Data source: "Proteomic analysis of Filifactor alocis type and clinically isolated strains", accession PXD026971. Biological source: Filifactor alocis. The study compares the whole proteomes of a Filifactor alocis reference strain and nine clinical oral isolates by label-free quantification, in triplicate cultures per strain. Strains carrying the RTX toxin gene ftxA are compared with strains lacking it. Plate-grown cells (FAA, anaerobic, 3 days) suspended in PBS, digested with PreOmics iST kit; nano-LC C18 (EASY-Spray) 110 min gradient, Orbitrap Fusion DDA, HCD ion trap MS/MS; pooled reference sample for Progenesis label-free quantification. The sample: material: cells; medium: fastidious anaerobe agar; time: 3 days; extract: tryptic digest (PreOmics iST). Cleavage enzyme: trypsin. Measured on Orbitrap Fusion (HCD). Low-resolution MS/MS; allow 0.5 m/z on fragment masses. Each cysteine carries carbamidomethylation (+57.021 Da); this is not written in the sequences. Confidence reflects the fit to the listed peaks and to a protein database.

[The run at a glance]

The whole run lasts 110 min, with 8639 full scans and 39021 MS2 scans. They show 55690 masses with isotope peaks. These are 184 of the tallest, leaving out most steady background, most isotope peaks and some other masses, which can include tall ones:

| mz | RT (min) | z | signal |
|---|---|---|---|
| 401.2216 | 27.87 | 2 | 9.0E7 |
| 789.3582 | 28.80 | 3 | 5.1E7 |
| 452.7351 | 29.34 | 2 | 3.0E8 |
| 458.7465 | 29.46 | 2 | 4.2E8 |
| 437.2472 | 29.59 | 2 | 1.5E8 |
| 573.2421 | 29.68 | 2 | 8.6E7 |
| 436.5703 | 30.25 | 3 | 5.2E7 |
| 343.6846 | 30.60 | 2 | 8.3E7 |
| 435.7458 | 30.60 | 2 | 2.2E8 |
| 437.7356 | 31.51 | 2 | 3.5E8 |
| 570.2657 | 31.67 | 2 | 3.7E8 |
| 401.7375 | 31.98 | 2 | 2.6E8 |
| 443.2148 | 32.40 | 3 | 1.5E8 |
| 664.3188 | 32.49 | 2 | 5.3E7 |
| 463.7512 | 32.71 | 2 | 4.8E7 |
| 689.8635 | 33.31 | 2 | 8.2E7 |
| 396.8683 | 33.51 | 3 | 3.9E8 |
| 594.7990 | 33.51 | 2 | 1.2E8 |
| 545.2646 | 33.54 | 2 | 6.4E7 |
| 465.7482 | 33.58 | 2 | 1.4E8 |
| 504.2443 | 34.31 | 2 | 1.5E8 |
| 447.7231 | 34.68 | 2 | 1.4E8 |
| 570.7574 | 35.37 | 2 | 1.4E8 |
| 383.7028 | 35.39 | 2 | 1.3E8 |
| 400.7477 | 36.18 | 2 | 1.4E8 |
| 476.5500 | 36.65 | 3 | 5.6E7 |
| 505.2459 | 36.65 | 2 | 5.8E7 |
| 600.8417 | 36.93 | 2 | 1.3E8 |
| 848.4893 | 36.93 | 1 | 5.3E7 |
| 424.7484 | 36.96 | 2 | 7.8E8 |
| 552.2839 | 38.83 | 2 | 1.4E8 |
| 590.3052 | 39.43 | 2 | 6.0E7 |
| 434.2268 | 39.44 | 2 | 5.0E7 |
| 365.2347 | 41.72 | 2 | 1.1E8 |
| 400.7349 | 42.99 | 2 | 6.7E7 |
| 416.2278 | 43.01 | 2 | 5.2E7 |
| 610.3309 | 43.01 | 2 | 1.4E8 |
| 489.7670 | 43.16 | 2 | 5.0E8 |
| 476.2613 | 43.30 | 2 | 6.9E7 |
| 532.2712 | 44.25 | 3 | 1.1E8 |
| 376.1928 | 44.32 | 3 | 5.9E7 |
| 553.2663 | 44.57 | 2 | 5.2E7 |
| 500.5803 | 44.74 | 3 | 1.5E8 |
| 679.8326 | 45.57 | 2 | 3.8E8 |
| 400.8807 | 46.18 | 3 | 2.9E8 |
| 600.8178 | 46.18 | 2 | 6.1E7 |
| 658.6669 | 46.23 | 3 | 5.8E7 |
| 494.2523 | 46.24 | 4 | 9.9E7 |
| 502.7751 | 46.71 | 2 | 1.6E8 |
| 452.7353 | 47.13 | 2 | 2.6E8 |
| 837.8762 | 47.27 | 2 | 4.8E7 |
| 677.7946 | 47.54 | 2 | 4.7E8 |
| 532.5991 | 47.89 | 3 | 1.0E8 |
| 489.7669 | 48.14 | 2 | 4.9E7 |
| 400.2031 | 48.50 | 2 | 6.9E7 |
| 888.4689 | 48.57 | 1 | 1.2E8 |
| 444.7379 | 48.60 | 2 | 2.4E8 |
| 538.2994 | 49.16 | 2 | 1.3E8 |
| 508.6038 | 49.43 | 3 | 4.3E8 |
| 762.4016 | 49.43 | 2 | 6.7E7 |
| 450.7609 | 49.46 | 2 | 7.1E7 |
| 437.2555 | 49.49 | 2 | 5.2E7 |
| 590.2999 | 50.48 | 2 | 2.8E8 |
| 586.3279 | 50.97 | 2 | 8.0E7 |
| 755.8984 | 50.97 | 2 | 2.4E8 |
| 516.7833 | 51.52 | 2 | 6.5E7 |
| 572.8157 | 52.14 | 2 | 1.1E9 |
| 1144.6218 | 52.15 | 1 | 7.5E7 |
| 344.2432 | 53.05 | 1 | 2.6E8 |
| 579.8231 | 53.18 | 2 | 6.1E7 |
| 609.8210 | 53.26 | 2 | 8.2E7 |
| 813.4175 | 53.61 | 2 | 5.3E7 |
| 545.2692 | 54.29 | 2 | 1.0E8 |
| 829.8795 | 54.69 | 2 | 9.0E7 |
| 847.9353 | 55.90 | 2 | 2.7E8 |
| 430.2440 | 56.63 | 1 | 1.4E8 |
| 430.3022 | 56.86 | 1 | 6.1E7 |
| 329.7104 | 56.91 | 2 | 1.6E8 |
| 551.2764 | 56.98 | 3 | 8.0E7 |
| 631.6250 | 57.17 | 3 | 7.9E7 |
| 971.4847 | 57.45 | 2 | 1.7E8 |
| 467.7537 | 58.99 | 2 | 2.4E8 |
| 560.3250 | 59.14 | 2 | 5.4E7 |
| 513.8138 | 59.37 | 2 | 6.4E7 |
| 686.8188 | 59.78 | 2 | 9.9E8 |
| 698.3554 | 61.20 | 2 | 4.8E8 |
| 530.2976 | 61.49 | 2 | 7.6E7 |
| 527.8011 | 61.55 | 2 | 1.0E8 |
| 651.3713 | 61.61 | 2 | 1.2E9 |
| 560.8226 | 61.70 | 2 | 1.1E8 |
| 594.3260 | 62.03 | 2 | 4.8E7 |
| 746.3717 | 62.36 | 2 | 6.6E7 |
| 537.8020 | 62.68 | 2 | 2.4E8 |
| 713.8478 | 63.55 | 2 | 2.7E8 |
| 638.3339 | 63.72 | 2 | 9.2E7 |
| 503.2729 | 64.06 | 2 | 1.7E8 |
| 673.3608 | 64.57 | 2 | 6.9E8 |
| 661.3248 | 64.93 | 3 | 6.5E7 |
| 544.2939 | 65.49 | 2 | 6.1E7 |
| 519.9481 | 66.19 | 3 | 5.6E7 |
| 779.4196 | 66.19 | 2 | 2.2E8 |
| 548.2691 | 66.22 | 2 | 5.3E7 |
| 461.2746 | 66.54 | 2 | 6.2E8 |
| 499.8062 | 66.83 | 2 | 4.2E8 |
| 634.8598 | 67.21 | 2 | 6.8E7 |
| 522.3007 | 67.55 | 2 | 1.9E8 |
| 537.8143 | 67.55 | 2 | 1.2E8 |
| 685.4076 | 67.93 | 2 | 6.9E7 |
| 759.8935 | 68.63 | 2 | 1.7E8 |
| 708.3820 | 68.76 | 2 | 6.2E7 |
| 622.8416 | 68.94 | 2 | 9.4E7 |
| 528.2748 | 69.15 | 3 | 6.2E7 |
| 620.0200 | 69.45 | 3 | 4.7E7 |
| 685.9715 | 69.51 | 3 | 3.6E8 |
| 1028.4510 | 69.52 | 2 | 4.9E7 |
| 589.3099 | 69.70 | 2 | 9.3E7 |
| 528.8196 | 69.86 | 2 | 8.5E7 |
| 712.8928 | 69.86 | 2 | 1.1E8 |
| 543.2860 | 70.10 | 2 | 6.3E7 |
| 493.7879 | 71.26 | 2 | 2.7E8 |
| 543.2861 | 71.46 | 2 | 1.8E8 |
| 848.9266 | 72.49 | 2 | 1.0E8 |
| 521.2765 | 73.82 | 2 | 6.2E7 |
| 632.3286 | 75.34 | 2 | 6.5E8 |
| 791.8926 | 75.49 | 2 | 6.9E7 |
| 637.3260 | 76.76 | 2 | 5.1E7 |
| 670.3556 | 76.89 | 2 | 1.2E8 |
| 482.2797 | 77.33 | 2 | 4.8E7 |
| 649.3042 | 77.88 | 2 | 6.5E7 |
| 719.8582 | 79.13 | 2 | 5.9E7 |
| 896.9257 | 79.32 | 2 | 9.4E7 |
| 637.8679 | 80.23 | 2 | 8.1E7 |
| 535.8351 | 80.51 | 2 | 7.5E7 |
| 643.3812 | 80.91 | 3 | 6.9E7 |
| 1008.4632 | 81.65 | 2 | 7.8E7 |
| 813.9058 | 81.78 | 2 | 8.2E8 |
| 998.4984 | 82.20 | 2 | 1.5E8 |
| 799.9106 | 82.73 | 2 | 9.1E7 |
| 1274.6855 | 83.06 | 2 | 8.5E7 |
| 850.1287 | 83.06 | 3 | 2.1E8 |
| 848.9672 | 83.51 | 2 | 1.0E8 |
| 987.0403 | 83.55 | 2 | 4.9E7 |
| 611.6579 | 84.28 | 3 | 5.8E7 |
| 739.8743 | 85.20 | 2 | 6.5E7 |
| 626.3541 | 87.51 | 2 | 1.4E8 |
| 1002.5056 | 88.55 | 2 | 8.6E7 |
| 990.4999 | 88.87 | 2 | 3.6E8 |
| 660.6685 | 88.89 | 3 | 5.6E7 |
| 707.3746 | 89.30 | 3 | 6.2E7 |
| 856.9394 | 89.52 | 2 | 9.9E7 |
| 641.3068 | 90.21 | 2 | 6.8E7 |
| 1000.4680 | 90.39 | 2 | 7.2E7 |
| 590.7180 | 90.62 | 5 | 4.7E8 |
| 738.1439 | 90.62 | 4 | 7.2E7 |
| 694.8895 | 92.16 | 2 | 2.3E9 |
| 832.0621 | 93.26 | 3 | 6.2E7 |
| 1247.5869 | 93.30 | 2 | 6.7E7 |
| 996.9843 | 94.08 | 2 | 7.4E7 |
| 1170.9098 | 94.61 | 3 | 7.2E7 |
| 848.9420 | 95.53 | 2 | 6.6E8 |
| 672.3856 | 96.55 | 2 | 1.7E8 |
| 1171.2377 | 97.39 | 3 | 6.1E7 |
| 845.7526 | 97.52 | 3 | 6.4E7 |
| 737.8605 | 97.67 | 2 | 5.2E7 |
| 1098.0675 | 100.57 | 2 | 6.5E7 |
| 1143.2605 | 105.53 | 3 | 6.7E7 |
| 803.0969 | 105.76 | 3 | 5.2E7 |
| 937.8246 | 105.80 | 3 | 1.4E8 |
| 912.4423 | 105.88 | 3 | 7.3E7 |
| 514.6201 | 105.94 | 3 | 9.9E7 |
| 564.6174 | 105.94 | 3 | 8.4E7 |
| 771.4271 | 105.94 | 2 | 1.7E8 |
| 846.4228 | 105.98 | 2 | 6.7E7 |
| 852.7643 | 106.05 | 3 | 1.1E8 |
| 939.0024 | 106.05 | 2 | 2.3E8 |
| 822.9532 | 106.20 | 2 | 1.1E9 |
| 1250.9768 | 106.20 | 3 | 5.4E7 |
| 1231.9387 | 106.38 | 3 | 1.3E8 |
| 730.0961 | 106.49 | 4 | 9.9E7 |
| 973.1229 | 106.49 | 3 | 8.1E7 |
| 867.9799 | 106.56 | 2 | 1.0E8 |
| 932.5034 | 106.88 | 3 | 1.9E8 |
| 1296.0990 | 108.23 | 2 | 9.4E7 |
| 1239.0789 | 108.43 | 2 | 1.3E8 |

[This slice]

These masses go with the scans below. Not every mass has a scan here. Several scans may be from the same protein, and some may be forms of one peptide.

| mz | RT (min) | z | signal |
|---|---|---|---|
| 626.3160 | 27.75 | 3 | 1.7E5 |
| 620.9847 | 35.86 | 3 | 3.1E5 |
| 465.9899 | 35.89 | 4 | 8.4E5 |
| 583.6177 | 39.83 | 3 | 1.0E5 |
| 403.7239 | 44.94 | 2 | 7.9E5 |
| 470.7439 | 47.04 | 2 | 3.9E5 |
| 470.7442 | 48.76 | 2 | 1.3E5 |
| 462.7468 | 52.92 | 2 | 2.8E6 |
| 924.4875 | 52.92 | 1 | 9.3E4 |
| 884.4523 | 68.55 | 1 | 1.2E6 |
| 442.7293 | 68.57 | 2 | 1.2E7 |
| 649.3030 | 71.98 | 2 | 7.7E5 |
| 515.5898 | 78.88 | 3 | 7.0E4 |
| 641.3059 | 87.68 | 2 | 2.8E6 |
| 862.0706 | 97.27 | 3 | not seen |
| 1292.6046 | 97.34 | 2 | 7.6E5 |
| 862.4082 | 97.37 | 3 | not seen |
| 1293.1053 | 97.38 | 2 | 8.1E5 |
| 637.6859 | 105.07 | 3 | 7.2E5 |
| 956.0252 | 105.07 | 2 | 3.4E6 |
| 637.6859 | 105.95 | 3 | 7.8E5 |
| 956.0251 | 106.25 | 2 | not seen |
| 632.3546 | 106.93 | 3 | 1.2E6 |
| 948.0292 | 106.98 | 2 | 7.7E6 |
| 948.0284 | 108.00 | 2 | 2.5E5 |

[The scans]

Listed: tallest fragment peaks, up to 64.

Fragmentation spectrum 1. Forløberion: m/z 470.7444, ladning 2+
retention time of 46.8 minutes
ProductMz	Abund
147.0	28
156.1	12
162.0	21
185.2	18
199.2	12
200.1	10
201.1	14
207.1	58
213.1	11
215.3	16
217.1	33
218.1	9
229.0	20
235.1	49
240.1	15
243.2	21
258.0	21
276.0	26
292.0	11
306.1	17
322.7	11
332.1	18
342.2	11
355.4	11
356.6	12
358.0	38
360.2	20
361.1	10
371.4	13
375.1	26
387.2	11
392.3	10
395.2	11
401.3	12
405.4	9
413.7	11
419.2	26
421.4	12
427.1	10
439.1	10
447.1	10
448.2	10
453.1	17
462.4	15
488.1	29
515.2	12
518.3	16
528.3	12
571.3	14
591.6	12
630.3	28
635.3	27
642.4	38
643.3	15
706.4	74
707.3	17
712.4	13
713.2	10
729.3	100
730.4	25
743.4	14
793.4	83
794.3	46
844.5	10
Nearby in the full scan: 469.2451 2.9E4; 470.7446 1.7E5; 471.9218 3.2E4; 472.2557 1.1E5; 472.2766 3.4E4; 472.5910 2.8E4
Labelled peaks: 147.0 y1, 276.0 y2, 375.1 y3, 488.1 y4, 635.3 y5, 706.4 y6, 793.4 y7, 235.1 b2, 306.1 b3, 453.1 b4, 258.0 y2-H2O, 217.1 b2-H2O, 207.1 a2, 707.3 y6 iso1
Interpretation: FSAM[Oxidation]LVEK - 99%
From: Poly(3-hydroxyalkanoate) polymerase subunit PhaE (phaE, D6GU10)

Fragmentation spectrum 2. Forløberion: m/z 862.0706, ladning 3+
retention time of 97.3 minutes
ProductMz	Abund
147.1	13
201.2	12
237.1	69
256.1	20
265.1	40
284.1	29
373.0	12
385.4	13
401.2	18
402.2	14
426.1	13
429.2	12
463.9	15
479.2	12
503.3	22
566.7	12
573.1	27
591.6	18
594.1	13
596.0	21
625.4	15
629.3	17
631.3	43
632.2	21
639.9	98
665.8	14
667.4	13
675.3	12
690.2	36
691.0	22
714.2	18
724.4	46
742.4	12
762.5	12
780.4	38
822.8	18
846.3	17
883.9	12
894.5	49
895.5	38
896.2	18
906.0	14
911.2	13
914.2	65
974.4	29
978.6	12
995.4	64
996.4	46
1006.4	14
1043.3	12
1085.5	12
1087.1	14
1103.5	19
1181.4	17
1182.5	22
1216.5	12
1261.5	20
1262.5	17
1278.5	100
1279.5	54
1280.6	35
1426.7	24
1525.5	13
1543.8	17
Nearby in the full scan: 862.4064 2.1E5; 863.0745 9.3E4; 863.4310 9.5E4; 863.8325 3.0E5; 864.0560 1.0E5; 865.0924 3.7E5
Labelled peaks: 402.2 y3, 503.3 y4, 894.5 y7, 995.4 y8, 1181.4 y9, 1278.5 y10, 639.9 y10 2+, 690.2 y11 2+, 265.1 b2, 846.3 b14 2+, 237.1 a2, 780.4 y6 or b7, 996.4 y8 iso1, 1279.5 y10 iso1
Interpretation: TYIDTSVDFYTPWTNNYTNLR - 99%
From: Poly(3-hydroxyalkanoate) polymerase subunit PhaE (phaE, D6GU10)

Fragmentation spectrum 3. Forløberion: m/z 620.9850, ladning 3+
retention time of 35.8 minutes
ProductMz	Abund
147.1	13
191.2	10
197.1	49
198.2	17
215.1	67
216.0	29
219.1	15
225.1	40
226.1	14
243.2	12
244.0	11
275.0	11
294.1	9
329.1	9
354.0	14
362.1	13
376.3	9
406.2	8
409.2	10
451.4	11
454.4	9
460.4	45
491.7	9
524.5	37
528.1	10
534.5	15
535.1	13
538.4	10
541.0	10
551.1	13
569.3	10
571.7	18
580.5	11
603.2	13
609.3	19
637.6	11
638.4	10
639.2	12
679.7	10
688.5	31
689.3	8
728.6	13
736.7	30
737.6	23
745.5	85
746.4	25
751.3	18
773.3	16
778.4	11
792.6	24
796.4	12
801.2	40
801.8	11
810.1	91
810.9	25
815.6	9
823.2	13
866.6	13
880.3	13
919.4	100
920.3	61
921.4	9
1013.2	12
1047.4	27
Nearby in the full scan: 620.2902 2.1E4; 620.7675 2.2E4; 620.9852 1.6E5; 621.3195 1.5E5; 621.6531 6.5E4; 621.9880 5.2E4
Labelled peaks: 147.1 y1, 275.0 y2, 406.2 y3, 535.1 y4, 751.3 y6, 376.3 y6 2+, 919.4 y8, 460.4 y8 2+, 1047.4 y9, 524.5 y9 2+, 688.5 y12 2+, 745.5 y13 2+, 810.1 y14 2+, 866.6 y15 2+, 243.2 b2, 728.6 b13 2+, 225.1 b2-H2O, 354.0 b3-H2O, 569.3 b5-H2O, 215.1 a2, 920.3 y8 iso1
Interpretation: ELENTNIKPATDEMKK - 99%
From: Poly(3-hydroxyalkanoate) polymerase subunit PhaE (phaE, D6GU10)

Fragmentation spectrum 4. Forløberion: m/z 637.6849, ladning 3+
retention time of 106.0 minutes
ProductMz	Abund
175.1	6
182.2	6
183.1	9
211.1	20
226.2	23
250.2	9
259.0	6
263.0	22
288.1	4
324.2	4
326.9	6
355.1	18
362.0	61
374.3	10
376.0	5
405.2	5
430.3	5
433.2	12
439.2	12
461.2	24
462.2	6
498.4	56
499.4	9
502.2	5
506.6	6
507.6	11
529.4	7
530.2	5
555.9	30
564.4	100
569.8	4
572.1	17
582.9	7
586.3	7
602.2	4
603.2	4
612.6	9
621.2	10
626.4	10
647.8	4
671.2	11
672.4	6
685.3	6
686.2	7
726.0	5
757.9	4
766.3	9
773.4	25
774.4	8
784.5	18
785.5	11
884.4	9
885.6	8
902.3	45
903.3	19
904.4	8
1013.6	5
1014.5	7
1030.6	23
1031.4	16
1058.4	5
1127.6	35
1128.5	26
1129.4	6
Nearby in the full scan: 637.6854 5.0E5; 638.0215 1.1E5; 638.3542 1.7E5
Labelled peaks: 175.1 y1, 288.1 y2, 498.4 y4, 626.4 y5, 773.4 y6, 902.3 y7, 1030.6 y8, 1127.6 y9, 564.4 y9 2+, 621.2 y10 2+, 726.0 y12 2+, 263.0 b2, 362.0 b3, 461.2 b4, 671.2 b6, 784.5 b7, 569.8 b10 2+, 884.4 y7-H2O, 433.2 a4, 530.2 a5, 766.3 b7-H2O or y13-H2O 2+, 462.2 b4 iso1, 499.4 y4 iso1, 672.4 b6 iso1, 774.4 y6 iso1, 785.5 b7 iso1, 903.3 y7 iso1, 1031.4 y8 iso1, 1128.5 y9 iso1
Interpretation: DM[Oxidation]VVPLLPQEFQPLIR - 99%
From: Poly(3-hydroxyalkanoate) polymerase subunit PhaE (phaE, D6GU10)

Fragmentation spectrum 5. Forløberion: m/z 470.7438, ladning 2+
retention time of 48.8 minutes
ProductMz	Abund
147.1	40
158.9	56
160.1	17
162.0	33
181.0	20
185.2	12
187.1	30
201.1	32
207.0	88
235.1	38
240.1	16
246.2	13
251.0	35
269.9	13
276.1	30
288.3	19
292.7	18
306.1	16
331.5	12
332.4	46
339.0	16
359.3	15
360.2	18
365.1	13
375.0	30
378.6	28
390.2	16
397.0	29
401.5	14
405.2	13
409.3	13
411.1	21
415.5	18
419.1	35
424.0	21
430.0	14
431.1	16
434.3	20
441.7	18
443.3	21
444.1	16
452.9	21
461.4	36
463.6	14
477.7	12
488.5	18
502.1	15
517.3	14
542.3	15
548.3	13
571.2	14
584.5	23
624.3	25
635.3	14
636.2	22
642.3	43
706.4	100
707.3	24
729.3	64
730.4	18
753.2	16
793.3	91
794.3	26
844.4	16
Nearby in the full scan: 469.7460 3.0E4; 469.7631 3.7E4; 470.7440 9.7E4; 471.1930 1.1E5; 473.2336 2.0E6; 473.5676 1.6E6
The same precursor as scan 1, but 2 min later. Shared peaks include that scan's b2, b3, y1, y2, y5, y6 and y7.
Labelled peaks: 147.1 y1, 276.1 y2, 635.3 y5, 706.4 y6, 793.3 y7, 235.1 b2, 306.1 b3, 207.0 a2, 461.4 p-H2O 2+, 707.3 y6 iso1
Interpretation: FSAM[Oxidation]LVEK - 99%
From: Poly(3-hydroxyalkanoate) polymerase subunit PhaE (phaE, D6GU10)

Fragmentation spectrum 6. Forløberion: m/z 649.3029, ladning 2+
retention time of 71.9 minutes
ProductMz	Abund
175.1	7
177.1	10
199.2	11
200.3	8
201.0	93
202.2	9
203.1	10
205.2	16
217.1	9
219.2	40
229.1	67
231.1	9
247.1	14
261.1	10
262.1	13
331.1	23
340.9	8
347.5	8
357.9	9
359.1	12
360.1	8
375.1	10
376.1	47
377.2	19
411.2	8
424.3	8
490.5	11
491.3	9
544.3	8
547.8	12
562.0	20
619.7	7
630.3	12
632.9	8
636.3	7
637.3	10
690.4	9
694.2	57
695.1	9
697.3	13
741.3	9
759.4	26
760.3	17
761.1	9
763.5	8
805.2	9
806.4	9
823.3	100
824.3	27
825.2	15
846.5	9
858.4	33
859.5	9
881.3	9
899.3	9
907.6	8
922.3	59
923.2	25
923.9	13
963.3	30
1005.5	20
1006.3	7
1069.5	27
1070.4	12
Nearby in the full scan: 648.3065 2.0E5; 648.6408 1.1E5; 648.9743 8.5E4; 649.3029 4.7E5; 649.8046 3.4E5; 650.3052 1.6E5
Labelled peaks: 262.1 y2, 637.3 y5, 694.2 y6, 823.3 y7, 922.3 y8, 1069.5 y9, 229.1 b2, 376.1 b3, 201.0 a2, 695.1 y6 iso1, 824.3 y7 iso1, 923.2 y8 iso1, 1070.4 y9 iso1
Interpretation: DLFVEGM[Oxidation]LDDK - 99%
From: Poly(3-hydroxyalkanoate) polymerase subunit PhaE (phaE, D6GU10)

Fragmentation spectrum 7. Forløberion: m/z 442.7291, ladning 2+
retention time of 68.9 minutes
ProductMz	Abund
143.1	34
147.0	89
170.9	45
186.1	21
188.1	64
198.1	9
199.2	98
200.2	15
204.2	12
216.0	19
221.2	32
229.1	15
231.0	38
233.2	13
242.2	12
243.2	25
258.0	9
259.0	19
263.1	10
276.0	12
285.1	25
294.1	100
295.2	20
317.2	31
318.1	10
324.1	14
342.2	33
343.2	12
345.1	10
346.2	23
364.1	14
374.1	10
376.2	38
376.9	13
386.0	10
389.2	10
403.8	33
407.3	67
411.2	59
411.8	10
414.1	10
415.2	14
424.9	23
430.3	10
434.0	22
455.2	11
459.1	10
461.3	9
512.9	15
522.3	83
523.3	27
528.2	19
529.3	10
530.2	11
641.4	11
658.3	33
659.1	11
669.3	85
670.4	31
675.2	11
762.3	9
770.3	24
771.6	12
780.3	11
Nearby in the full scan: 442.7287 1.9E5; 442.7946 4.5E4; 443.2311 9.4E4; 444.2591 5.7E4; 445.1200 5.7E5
Labelled peaks: 147.0 y1, 294.1 y2, 407.3 y3, 522.3 y4, 669.3 y5, 770.3 y6, 216.0 b2, 389.2 y3-H2O, 198.1 b2-H2O, 345.1 b3-H2O, 346.2 b3-NH3, 188.1 a2, 523.3 y4 iso1, 670.4 y5 iso1
Interpretation: NTFDLFK - 99%
From: Poly(3-hydroxyalkanoate) polymerase subunit PhaE (phaE, D6GU10)

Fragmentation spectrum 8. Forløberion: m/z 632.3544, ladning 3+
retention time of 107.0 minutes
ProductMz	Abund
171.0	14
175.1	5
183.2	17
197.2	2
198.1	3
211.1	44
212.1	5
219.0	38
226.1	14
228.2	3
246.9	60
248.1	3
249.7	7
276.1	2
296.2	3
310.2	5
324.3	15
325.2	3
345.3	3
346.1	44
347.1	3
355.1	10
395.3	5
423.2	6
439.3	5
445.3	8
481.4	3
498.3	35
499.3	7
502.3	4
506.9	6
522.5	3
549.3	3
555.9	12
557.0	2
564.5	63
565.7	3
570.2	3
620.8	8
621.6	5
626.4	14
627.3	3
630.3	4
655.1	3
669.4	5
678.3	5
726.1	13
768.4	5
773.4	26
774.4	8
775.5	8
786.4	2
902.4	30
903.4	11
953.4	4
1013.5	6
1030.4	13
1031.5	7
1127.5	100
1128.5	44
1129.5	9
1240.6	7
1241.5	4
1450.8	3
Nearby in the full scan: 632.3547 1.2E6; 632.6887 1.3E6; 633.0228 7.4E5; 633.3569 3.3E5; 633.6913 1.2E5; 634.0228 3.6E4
Against scan 4, this peptide measures about 15.99 Da lighter. Recurring here: scan 4's y4, y6, y7, y8, y9, y9 2+, y10 2+ and y12 2+. Shifted by that mass: scan 4's b2 to 246.9, b3 to 346.1, b4 to 445.3, b7 to 768.4.
Labelled peaks: 175.1 y1, 498.3 y4, 249.7 y4 2+, 773.4 y6, 902.4 y7, 1030.4 y8, 1127.5 y9, 564.5 y9 2+, 1240.6 y10, 620.8 y10 2+, 1450.8 y12, 726.1 y12 2+, 775.5 y13 2+, 246.9 b2, 346.1 b3, 445.3 b4, 768.4 b7, 1013.5 y8-NH3, 219.0 a2, 499.3 y4 iso1, 774.4 y6 iso1, 903.4 y7 iso1, 1031.5 y8 iso1, 1128.5 y9 iso1, 1241.5 y10 iso1
Interpretation: DMVVPLLPQEFQPLIR - 99%
From: Poly(3-hydroxyalkanoate) polymerase subunit PhaE (phaE, D6GU10)

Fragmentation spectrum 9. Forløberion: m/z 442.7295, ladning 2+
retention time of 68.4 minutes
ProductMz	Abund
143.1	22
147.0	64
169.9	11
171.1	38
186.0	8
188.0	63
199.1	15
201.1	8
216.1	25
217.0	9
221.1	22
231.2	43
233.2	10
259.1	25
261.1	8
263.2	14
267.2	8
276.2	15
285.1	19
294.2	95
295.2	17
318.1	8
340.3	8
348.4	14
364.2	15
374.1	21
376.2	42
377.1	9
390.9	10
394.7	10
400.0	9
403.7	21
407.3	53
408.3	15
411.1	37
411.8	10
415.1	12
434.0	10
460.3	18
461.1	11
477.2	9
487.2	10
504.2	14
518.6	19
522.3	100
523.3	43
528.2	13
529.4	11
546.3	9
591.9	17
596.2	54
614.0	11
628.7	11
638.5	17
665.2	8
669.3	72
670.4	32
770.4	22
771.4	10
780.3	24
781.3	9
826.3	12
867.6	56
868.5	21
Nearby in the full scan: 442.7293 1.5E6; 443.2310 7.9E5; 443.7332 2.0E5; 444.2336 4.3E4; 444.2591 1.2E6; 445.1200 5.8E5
Same precursor as scan 7 and at about the same time. The peaks in common include scan 7's b2, y1, y2, y3, y4, y5 and y6.
Labelled peaks: 147.0 y1, 294.2 y2, 407.3 y3, 522.3 y4, 669.3 y5, 770.4 y6, 216.1 b2, 276.2 y2-H2O, 504.2 y4-H2O, 199.1 b2-NH3, 188.0 a2, 408.3 y3 iso1, 523.3 y4 iso1, 670.4 y5 iso1, 771.4 y6 iso1
Interpretation: NTFDLFK - 99%
From: Poly(3-hydroxyalkanoate) polymerase subunit PhaE (phaE, D6GU10)

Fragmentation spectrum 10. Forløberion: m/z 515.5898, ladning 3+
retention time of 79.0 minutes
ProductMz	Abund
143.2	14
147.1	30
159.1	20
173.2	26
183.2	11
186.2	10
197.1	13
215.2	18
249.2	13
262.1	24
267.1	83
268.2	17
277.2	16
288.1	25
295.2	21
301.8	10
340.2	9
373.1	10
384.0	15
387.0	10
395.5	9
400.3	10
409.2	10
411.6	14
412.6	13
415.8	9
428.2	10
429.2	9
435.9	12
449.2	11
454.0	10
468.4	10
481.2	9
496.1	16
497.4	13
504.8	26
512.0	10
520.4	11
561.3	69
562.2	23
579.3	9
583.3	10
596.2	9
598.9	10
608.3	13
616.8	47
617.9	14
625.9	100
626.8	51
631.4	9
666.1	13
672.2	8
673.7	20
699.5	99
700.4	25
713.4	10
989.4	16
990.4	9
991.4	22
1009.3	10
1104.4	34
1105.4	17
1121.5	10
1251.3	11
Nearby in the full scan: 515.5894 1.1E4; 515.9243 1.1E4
Labelled peaks: 147.1 y1, 262.1 y2, 409.2 y3, 666.1 y5, 1121.5 y8, 561.3 y8 2+, 625.9 y9 2+, 699.5 y10 2+, 295.2 b2, 616.8 y9-H2O 2+, 277.2 b2-H2O, 267.1 a2, 411.6 y6 2+ or y9-H2O 3+, 504.8 y7 2+ or b7 2+, 159.1 immonium W
Interpretation: FFELWREQFDK - 99%
From: Poly(3-hydroxyalkanoate) polymerase subunit PhaE (phaE, D6GU10)

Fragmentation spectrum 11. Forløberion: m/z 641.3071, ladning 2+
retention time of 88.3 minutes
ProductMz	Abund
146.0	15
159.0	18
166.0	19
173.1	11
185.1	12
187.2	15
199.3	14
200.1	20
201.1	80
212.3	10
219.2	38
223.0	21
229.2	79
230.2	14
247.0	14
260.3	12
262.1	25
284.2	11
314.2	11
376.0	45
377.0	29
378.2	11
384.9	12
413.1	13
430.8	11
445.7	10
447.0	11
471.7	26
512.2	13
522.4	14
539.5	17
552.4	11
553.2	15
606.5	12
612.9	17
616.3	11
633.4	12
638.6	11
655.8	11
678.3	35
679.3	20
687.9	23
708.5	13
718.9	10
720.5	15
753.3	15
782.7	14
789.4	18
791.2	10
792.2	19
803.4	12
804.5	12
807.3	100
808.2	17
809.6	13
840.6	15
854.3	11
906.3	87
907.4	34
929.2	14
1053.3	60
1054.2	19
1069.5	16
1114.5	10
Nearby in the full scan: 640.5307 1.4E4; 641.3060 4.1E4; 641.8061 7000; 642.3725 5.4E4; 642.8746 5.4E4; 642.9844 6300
Relative to scan 6, this peptide measures about 15.99 Da lighter. The peaks in common include scan 6's b2, b3 and y2. Shifted by that mass: scan 6's y6 to 678.3, y7 to 807.3, y8 to 906.3, y9 to 1053.3.
Labelled peaks: 262.1 y2, 678.3 y6, 807.3 y7, 906.3 y8, 1053.3 y9, 229.2 b2, 376.0 b3, 792.2 b7, 201.1 a2, 679.3 y6 iso1, 808.2 y7 iso1, 907.4 y8 iso1, 1054.2 y9 iso1
Interpretation: DLFVEGMLDDK - 99%
From: Poly(3-hydroxyalkanoate) polymerase subunit PhaE (phaE, D6GU10)

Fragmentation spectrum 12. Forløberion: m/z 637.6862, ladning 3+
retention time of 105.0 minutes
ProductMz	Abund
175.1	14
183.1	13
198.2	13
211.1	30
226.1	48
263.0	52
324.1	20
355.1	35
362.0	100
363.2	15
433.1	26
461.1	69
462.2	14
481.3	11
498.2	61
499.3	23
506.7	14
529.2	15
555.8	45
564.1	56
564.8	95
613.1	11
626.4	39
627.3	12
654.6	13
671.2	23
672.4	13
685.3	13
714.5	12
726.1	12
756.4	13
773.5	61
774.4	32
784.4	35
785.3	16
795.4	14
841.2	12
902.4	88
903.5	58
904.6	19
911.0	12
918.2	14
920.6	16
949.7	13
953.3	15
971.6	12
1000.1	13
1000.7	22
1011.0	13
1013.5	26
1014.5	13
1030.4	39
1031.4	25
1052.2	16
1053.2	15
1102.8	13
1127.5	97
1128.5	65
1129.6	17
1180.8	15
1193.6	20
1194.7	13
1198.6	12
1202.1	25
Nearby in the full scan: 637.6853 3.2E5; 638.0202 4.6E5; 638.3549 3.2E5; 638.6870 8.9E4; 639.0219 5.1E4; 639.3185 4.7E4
The same precursor as scan 4. The peaks in common include scan 4's y4, y5, y6, y7, y8, y9, y9 2+ and y12 2+.
Labelled peaks: 175.1 y1, 498.2 y4, 626.4 y5, 773.5 y6, 902.4 y7, 1030.4 y8, 1127.5 y9, 564.8 y9 2+, 726.1 y12 2+, 263.0 b2, 362.0 b3, 461.1 b4, 671.2 b6, 784.4 b7, 1013.5 y8-NH3, 506.7 y8-H2O 2+, 433.1 a4, 363.2 b3 iso1, 462.2 b4 iso1, 499.3 y4 iso1, 627.3 y5 iso1, 672.4 b6 iso1, 774.4 y6 iso1, 785.3 b7 iso1, 903.5 y7 iso1, 1014.5 y8-NH3 iso1, 1031.4 y8 iso1, 1128.5 y9 iso1
Interpretation: DM[Oxidation]VVPLLPQEFQPLIR - 99%
From: Poly(3-hydroxyalkanoate) polymerase subunit PhaE (phaE, D6GU10)

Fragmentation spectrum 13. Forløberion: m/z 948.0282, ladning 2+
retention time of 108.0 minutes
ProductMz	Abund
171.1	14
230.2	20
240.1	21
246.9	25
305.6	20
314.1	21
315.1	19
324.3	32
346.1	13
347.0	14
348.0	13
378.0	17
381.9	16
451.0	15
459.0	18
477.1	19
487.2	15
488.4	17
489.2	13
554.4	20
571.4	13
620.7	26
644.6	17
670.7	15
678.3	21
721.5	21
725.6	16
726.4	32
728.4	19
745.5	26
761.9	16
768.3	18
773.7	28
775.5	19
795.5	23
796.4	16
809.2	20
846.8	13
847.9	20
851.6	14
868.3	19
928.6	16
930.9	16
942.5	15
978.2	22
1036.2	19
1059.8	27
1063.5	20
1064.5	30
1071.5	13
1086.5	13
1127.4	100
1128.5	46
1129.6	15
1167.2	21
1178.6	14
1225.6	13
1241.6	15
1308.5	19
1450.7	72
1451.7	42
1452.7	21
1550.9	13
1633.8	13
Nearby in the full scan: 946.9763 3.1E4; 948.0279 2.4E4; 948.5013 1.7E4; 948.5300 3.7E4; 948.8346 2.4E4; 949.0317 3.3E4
The same neutral mass as scan 8, at another charge. The peaks in common include that scan's b2, b3, b7, y9, y10 2+, y12 and y13 2+.
Labelled peaks: 1127.4 y9, 620.7 y10 2+, 1450.7 y12, 775.5 y13 2+, 246.9 b2, 346.1 b3, 768.3 b7, 1128.5 y9 iso1, 1451.7 y12 iso1
Interpretation: DMVVPLLPQEFQPLIR - 90%
From: Poly(3-hydroxyalkanoate) polymerase subunit PhaE (phaE, D6GU10)

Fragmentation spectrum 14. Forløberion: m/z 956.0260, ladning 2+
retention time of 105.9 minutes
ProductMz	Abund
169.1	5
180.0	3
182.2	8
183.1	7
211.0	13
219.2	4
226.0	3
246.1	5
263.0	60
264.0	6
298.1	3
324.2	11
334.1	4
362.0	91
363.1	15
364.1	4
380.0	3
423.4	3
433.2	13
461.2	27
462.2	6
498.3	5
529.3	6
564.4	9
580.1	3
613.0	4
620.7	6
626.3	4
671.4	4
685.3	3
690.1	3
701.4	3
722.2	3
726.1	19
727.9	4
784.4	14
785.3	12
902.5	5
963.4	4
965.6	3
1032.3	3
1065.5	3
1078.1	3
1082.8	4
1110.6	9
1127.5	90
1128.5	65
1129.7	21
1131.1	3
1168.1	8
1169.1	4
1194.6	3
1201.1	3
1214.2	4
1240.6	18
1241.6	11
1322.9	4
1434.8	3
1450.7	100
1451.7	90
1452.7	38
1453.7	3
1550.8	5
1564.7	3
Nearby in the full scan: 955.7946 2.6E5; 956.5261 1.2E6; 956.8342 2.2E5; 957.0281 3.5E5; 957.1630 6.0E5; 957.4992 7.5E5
Same neutral mass as scan 12, in a different charge state. The peaks in common include that scan's b6, b7, y4, y5, y7, y9, y9 2+ and y12 2+.
Labelled peaks: 498.3 y4, 626.3 y5, 902.5 y7, 1127.5 y9, 564.4 y9 2+, 1240.6 y10, 1450.7 y12, 726.1 y12 2+, 263.0 b2, 362.0 b3, 461.2 b4, 671.4 b6, 784.4 b7, 334.1 a3, 433.2 a4, 1110.6 y9-NH3 or a10, 363.1 b3 iso1, 462.2 b4 iso1, 1128.5 y9 iso1, 1241.6 y10 iso1, 1451.7 y12 iso1
Interpretation: DM[Oxidation]VVPLLPQEFQPLIR - 99%
From: Poly(3-hydroxyalkanoate) polymerase subunit PhaE (phaE, D6GU10)

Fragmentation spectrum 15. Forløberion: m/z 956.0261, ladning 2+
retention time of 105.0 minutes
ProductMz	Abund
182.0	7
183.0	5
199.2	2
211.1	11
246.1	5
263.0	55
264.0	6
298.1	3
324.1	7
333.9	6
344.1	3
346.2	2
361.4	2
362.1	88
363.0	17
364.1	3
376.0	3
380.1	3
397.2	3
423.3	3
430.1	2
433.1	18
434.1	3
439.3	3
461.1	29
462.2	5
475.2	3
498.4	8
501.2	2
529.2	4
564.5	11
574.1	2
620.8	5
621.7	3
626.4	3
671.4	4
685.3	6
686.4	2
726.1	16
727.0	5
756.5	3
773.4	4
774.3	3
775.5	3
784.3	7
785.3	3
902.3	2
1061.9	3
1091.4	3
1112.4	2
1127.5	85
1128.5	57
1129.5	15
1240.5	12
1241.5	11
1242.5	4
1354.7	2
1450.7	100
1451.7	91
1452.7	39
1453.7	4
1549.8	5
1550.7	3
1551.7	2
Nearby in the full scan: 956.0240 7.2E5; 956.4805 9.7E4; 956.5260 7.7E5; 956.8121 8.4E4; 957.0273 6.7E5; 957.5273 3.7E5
Same precursor as scan 14. Recurring here: scan 14's y4, y5, y7, y9, y9 2+, y10, y12 and y12 2+.
Labelled peaks: 498.4 y4, 626.4 y5, 773.4 y6, 902.3 y7, 1127.5 y9, 564.5 y9 2+, 1240.5 y10, 620.8 y10 2+, 1450.7 y12, 726.1 y12 2+, 1549.8 y13, 263.0 b2, 362.1 b3, 461.1 b4, 671.4 b6, 784.3 b7, 344.1 b3-H2O, 433.1 a4, 363.0 b3 iso1, 462.2 b4 iso1, 774.3 y6 iso1, 785.3 b7 iso1, 1128.5 y9 iso1, 1241.5 y10 iso1, 1451.7 y12 iso1, 1550.7 y13 iso1
Interpretation: DM[Oxidation]VVPLLPQEFQPLIR - 99%
From: Poly(3-hydroxyalkanoate) polymerase subunit PhaE (phaE, D6GU10)

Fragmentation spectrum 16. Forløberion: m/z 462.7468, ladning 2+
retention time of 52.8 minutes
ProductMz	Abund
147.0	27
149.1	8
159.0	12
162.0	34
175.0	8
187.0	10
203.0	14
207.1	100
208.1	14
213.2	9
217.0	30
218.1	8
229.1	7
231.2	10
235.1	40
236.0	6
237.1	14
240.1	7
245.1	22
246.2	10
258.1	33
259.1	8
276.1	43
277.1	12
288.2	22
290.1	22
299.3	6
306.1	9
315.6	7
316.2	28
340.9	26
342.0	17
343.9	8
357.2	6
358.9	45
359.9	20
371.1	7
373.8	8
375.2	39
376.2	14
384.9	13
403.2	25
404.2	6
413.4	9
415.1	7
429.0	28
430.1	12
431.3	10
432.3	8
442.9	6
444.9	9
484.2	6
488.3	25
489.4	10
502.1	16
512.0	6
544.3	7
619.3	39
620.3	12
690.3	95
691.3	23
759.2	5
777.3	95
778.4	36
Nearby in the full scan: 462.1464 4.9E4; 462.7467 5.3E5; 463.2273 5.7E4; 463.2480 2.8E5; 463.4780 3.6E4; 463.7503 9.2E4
Compared with scan 5, this peptide measures about 15.99 Da lighter. The peaks in common include scan 5's b2, b3, y1 and y2. Moved by the same mass: that scan's y5 to 619.3, y6 to 690.3, y7 to 777.3.
Labelled peaks: 147.0 y1, 276.1 y2, 375.2 y3, 488.3 y4, 619.3 y5, 690.3 y6, 777.3 y7, 235.1 b2, 306.1 b3, 258.1 y2-H2O, 357.2 y3-H2O, 217.0 b2-H2O, 288.2 b3-H2O, 207.1 a2, 376.2 y3 iso1, 489.4 y4 iso1, 620.3 y5 iso1, 691.3 y6 iso1
Interpretation: FSAMLVEK - 99%
From: Poly(3-hydroxyalkanoate) polymerase subunit PhaE (phaE, D6GU10)

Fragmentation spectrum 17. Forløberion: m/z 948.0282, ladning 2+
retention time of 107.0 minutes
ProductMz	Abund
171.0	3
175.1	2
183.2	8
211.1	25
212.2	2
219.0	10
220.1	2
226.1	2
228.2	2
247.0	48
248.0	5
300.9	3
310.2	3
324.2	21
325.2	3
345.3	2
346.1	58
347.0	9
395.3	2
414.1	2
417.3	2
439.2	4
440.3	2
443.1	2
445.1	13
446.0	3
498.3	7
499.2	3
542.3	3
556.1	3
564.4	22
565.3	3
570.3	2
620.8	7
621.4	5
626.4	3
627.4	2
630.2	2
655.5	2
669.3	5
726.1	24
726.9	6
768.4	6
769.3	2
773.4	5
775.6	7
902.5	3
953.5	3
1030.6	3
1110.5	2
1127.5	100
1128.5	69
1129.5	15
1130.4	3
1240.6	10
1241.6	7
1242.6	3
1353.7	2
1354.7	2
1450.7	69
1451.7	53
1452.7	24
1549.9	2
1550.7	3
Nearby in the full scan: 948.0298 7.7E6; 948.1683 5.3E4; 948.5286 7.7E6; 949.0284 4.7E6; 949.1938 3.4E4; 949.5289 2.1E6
The same precursor as scan 13. Shared peaks include that scan's b2, b3, b7, y9, y10 2+, y12 and y13 2+.
Labelled peaks: 175.1 y1, 498.3 y4, 626.4 y5, 773.4 y6, 902.5 y7, 1030.6 y8, 1127.5 y9, 564.4 y9 2+, 1240.6 y10, 620.8 y10 2+, 1353.7 y11, 1450.7 y12, 726.1 y12 2+, 1549.9 y13, 775.6 y13 2+, 247.0 b2, 346.1 b3, 445.1 b4, 542.3 b5, 768.4 b7, 1110.5 y9-NH3, 219.0 a2, 446.0 b4 iso1, 499.2 y4 iso1, 769.3 b7 iso1, 1128.5 y9 iso1, 1354.7 y11 iso1, 1451.7 y12 iso1
Interpretation: DMVVPLLPQEFQPLIR - 99%
From: Poly(3-hydroxyalkanoate) polymerase subunit PhaE (phaE, D6GU10)

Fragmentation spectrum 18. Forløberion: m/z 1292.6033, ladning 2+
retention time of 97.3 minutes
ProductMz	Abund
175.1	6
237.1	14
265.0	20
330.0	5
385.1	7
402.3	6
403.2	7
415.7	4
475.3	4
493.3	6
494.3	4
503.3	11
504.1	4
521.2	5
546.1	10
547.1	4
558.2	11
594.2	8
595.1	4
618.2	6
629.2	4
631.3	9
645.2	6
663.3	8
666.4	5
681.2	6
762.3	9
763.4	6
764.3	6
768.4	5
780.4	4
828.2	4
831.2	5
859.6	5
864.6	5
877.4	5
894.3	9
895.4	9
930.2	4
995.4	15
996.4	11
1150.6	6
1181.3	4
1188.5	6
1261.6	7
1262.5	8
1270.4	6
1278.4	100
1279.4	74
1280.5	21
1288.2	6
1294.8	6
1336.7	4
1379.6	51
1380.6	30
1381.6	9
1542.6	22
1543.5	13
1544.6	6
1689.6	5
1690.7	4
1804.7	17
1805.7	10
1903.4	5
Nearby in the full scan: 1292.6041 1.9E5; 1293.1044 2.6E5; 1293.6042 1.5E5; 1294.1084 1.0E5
The same neutral mass as scan 2, at another charge and at about the same time. Recurring here: that scan's b2, y3, y4, y7, y8, y9 and y10.
Labelled peaks: 175.1 y1, 402.3 y3, 503.3 y4, 666.4 y5, 894.3 y7, 995.4 y8, 1181.3 y9, 1278.4 y10, 1379.6 y11, 1542.6 y12, 1689.6 y13, 265.0 b2, 493.3 b4, 594.2 b5, 681.2 b6, 895.4 b8, 1690.7 b14, 385.1 y3-NH3, 1261.6 y10-NH3, 663.3 b6-H2O, 237.1 a2, 631.3 y10-H2O 2+ or y10-NH3 2+, 762.3 b7-H2O or y6-H2O, 1804.7 y14 or b15, 504.1 y4 iso1, 595.1 b5 iso1, 996.4 y8 iso1, 1279.4 y10 iso1, 1380.6 y11 iso1, 1543.5 y12 iso1
Interpretation: TYIDTSVDFYTPWTNNYTNLR - 99%
From: Poly(3-hydroxyalkanoate) polymerase subunit PhaE (phaE, D6GU10)

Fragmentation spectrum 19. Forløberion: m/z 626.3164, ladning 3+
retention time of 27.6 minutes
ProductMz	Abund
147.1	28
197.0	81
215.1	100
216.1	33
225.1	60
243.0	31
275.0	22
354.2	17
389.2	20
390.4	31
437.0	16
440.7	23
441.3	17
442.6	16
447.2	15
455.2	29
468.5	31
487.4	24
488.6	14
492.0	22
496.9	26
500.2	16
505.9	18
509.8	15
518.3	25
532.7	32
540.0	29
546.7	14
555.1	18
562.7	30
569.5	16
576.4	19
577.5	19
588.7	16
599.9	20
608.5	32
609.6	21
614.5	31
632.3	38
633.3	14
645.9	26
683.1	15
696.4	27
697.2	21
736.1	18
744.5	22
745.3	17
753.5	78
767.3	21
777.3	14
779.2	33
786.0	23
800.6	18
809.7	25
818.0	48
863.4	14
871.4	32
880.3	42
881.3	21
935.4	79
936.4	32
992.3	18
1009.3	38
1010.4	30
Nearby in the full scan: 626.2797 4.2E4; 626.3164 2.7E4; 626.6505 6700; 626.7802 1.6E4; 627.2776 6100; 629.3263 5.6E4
Compared with scan 3, this peptide measures about 15.99 Da heavier. The peaks in common include that scan's b2, y1 and y2. Moved by the same mass, divided by the ion's charge: that scan's y6 to 767.3, y8 to 935.4, y8 2+ to 468.5, y9 2+ to 532.7, y12 2+ to 696.4.
Labelled peaks: 147.1 y1, 275.0 y2, 767.3 y6, 935.4 y8, 468.5 y8 2+, 532.7 y9 2+, 588.7 y10 2+, 645.9 y11 2+, 696.4 y12 2+, 753.5 y13 2+, 818.0 y14 2+, 243.0 b2, 225.1 b2-H2O, 215.1 a2, 936.4 y8 iso1
Interpretation: ELENTNIKPATDEM[Oxidation]KK - 99%
From: Poly(3-hydroxyalkanoate) polymerase subunit PhaE (phaE, D6GU10)

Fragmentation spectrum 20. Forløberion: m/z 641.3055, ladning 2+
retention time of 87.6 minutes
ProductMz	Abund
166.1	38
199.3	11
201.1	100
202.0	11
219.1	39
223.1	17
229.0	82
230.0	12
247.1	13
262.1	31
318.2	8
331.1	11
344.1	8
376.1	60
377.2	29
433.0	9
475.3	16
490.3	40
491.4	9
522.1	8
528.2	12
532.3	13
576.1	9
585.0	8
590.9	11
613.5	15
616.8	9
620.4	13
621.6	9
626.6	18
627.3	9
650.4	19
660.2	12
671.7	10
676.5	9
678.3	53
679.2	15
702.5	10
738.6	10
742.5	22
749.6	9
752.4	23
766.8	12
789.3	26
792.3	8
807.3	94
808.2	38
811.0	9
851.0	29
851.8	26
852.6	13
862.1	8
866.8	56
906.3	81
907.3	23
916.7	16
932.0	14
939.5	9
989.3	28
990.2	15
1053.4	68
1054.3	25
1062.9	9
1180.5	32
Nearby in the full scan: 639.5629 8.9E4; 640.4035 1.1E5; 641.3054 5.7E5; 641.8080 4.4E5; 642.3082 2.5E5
Same precursor as scan 11. Recurring here: scan 11's b2, b3, b7, y2, y6, y7, y8 and y9.
Labelled peaks: 262.1 y2, 490.3 y4, 678.3 y6, 807.3 y7, 906.3 y8, 1053.4 y9, 229.0 b2, 376.1 b3, 475.3 b4, 792.3 b7, 660.2 y6-H2O, 789.3 y7-H2O, 201.1 a2, 491.4 y4 iso1, 679.2 y6 iso1, 808.2 y7 iso1, 907.3 y8 iso1, 1054.3 y9 iso1
Interpretation: DLFVEGMLDDK - 99%
From: Poly(3-hydroxyalkanoate) polymerase subunit PhaE (phaE, D6GU10)

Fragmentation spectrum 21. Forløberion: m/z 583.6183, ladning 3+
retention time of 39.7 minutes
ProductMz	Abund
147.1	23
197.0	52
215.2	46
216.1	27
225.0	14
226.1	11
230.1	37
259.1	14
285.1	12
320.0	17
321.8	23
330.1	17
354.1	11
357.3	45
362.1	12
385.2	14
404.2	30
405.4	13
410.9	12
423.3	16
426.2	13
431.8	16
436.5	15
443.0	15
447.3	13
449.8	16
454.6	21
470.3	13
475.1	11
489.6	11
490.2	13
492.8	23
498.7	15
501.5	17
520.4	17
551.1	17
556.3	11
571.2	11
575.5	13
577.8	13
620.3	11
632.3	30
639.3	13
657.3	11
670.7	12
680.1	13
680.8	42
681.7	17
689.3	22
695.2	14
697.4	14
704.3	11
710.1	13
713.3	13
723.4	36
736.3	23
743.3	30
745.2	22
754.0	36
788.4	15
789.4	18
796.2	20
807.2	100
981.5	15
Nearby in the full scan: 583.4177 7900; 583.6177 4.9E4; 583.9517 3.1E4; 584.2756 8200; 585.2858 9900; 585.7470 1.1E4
Compared with scan 19, the neutral mass is about 128.09 Da lighter. Shared peaks include that scan's y1. Shifted by that mass, divided by the ion's charge: scan 19's y6 to 639.3 (y5 here), y8 to 807.2 (y7 here), y8 2+ to 404.2 (y7 2+ here), y12 2+ to 632.3 (y11 2+ here), y13 2+ to 689.3 (y12 2+ here).
Labelled peaks: 147.1 y1, 423.3 y3, 639.3 y5, 710.1 y6, 807.2 y7, 404.2 y7 2+, 632.3 y11 2+, 689.3 y12 2+, 754.0 y13 2+, 520.4 b9 2+, 225.0 b2-H2O, 354.1 b3-H2O, 215.2 a2, 577.8 p-H2O 3+
Interpretation: ELENTNIKPATDEM[Oxidation]K - 99%
From: Poly(3-hydroxyalkanoate) polymerase subunit PhaE (phaE, D6GU10)

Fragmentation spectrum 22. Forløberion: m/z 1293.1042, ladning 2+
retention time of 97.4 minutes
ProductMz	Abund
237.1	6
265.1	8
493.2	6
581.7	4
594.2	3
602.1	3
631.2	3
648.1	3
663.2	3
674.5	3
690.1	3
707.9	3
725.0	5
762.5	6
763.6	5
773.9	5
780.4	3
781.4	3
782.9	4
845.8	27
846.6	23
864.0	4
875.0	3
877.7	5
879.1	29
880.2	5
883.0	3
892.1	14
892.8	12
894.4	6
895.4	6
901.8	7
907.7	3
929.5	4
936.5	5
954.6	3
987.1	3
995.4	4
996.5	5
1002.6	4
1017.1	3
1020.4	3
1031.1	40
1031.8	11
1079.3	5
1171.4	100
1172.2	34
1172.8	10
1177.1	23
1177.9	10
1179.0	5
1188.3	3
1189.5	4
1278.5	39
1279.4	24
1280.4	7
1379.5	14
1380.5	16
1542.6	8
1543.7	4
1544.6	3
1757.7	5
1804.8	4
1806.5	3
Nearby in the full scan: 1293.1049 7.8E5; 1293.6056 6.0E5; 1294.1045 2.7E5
Labelled peaks: 894.4 y7, 995.4 y8, 1278.5 y10, 1379.5 y11, 1542.6 y12, 845.8 y13 2+, 265.1 b2, 493.2 b4, 594.2 b5, 895.4 b8, 663.2 b6-H2O, 237.1 a2, 1279.4 y10 iso1, 1543.7 y12 iso1
Interpretation: TYIDTSVDFYTPWTNNYTNLR picked at isotope +1 - 99%
From: Poly(3-hydroxyalkanoate) polymerase subunit PhaE (phaE, D6GU10)

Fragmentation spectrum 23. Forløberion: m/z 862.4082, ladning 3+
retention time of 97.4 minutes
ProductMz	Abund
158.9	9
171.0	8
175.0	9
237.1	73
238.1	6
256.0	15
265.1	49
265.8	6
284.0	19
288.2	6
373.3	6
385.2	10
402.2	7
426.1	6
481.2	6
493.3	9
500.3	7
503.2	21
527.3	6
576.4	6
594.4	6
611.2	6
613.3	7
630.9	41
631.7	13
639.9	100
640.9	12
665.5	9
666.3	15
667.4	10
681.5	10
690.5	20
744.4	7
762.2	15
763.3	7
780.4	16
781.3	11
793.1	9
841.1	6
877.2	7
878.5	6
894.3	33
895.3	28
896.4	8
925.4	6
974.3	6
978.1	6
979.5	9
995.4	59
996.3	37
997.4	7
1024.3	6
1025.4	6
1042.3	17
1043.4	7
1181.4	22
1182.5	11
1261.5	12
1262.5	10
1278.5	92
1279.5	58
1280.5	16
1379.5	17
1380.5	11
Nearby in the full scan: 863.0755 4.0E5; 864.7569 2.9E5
Labelled peaks: 175.0 y1, 288.2 y2, 402.2 y3, 503.2 y4, 666.3 y5, 894.3 y7, 995.4 y8, 1181.4 y9, 1278.5 y10, 639.9 y10 2+, 1379.5 y11, 690.5 y11 2+, 265.1 b2, 1042.3 b9, 385.2 y3-NH3, 1261.5 y10-NH3, 630.9 y10-H2O 2+, 1024.3 b9-H2O, 237.1 a2, 762.2 b7-H2O or y6-H2O, 780.4 y6 or b7, 158.9 immonium W, 996.3 y8 iso1, 1043.4 b9 iso1, 1182.5 y9 iso1, 1262.5 y10-NH3 iso1, 1279.5 y10 iso1, 1380.5 y11 iso1
Interpretation: TYIDTSVDFYTPWTNNYTNLR picked at isotope +1 - 99%
From: Poly(3-hydroxyalkanoate) polymerase subunit PhaE (phaE, D6GU10)

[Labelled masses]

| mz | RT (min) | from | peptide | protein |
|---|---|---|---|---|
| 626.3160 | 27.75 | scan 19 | ELENTNIKPATDEM[Oxidation]KK | phaE |
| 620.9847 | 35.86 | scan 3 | ELENTNIKPATDEMKK | phaE |
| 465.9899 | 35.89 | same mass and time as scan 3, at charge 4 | ELENTNIKPATDEMKK | phaE |
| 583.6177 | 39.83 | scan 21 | ELENTNIKPATDEM[Oxidation]K | phaE |
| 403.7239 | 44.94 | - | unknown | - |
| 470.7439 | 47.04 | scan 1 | FSAM[Oxidation]LVEK | phaE |
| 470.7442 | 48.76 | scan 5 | FSAM[Oxidation]LVEK | phaE |
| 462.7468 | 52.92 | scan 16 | FSAMLVEK | phaE |
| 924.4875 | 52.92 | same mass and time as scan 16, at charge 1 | FSAMLVEK | phaE |
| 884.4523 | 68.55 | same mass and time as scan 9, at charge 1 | NTFDLFK | phaE |
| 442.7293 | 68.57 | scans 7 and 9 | NTFDLFK | phaE |
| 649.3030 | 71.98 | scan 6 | DLFVEGM[Oxidation]LDDK | phaE |
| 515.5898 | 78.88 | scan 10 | FFELWREQFDK | phaE |
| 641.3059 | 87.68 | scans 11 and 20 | DLFVEGMLDDK | phaE |
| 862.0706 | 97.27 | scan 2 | TYIDTSVDFYTPWTNNYTNLR | phaE |
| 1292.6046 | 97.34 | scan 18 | TYIDTSVDFYTPWTNNYTNLR | phaE |
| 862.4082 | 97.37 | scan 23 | TYIDTSVDFYTPWTNNYTNLR picked at isotope +1 | phaE |
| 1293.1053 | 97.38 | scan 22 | TYIDTSVDFYTPWTNNYTNLR picked at isotope +1 | phaE |
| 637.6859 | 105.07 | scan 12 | DM[Oxidation]VVPLLPQEFQPLIR | phaE |
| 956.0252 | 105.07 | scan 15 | DM[Oxidation]VVPLLPQEFQPLIR | phaE |
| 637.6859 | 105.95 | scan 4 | DM[Oxidation]VVPLLPQEFQPLIR | phaE |
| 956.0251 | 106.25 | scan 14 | DM[Oxidation]VVPLLPQEFQPLIR | phaE |
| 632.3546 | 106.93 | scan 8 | DMVVPLLPQEFQPLIR | phaE |
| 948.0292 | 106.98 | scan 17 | DMVVPLLPQEFQPLIR | phaE |
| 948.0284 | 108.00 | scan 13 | DMVVPLLPQEFQPLIR | phaE |

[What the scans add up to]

- Scans 1, 2, 3, 4, 5, 6, 7, 8, 9, 10, 11, 12, 13, 14, 15, 16, 17, 18, 19, 20, 21, 22 and 23: 8 peptides of Poly(3-hydroxyalkanoate) polymerase subunit PhaE (phaE, D6GU10). These scans cover residues 130-153, 160-214 and 220-230 of its 397 residues.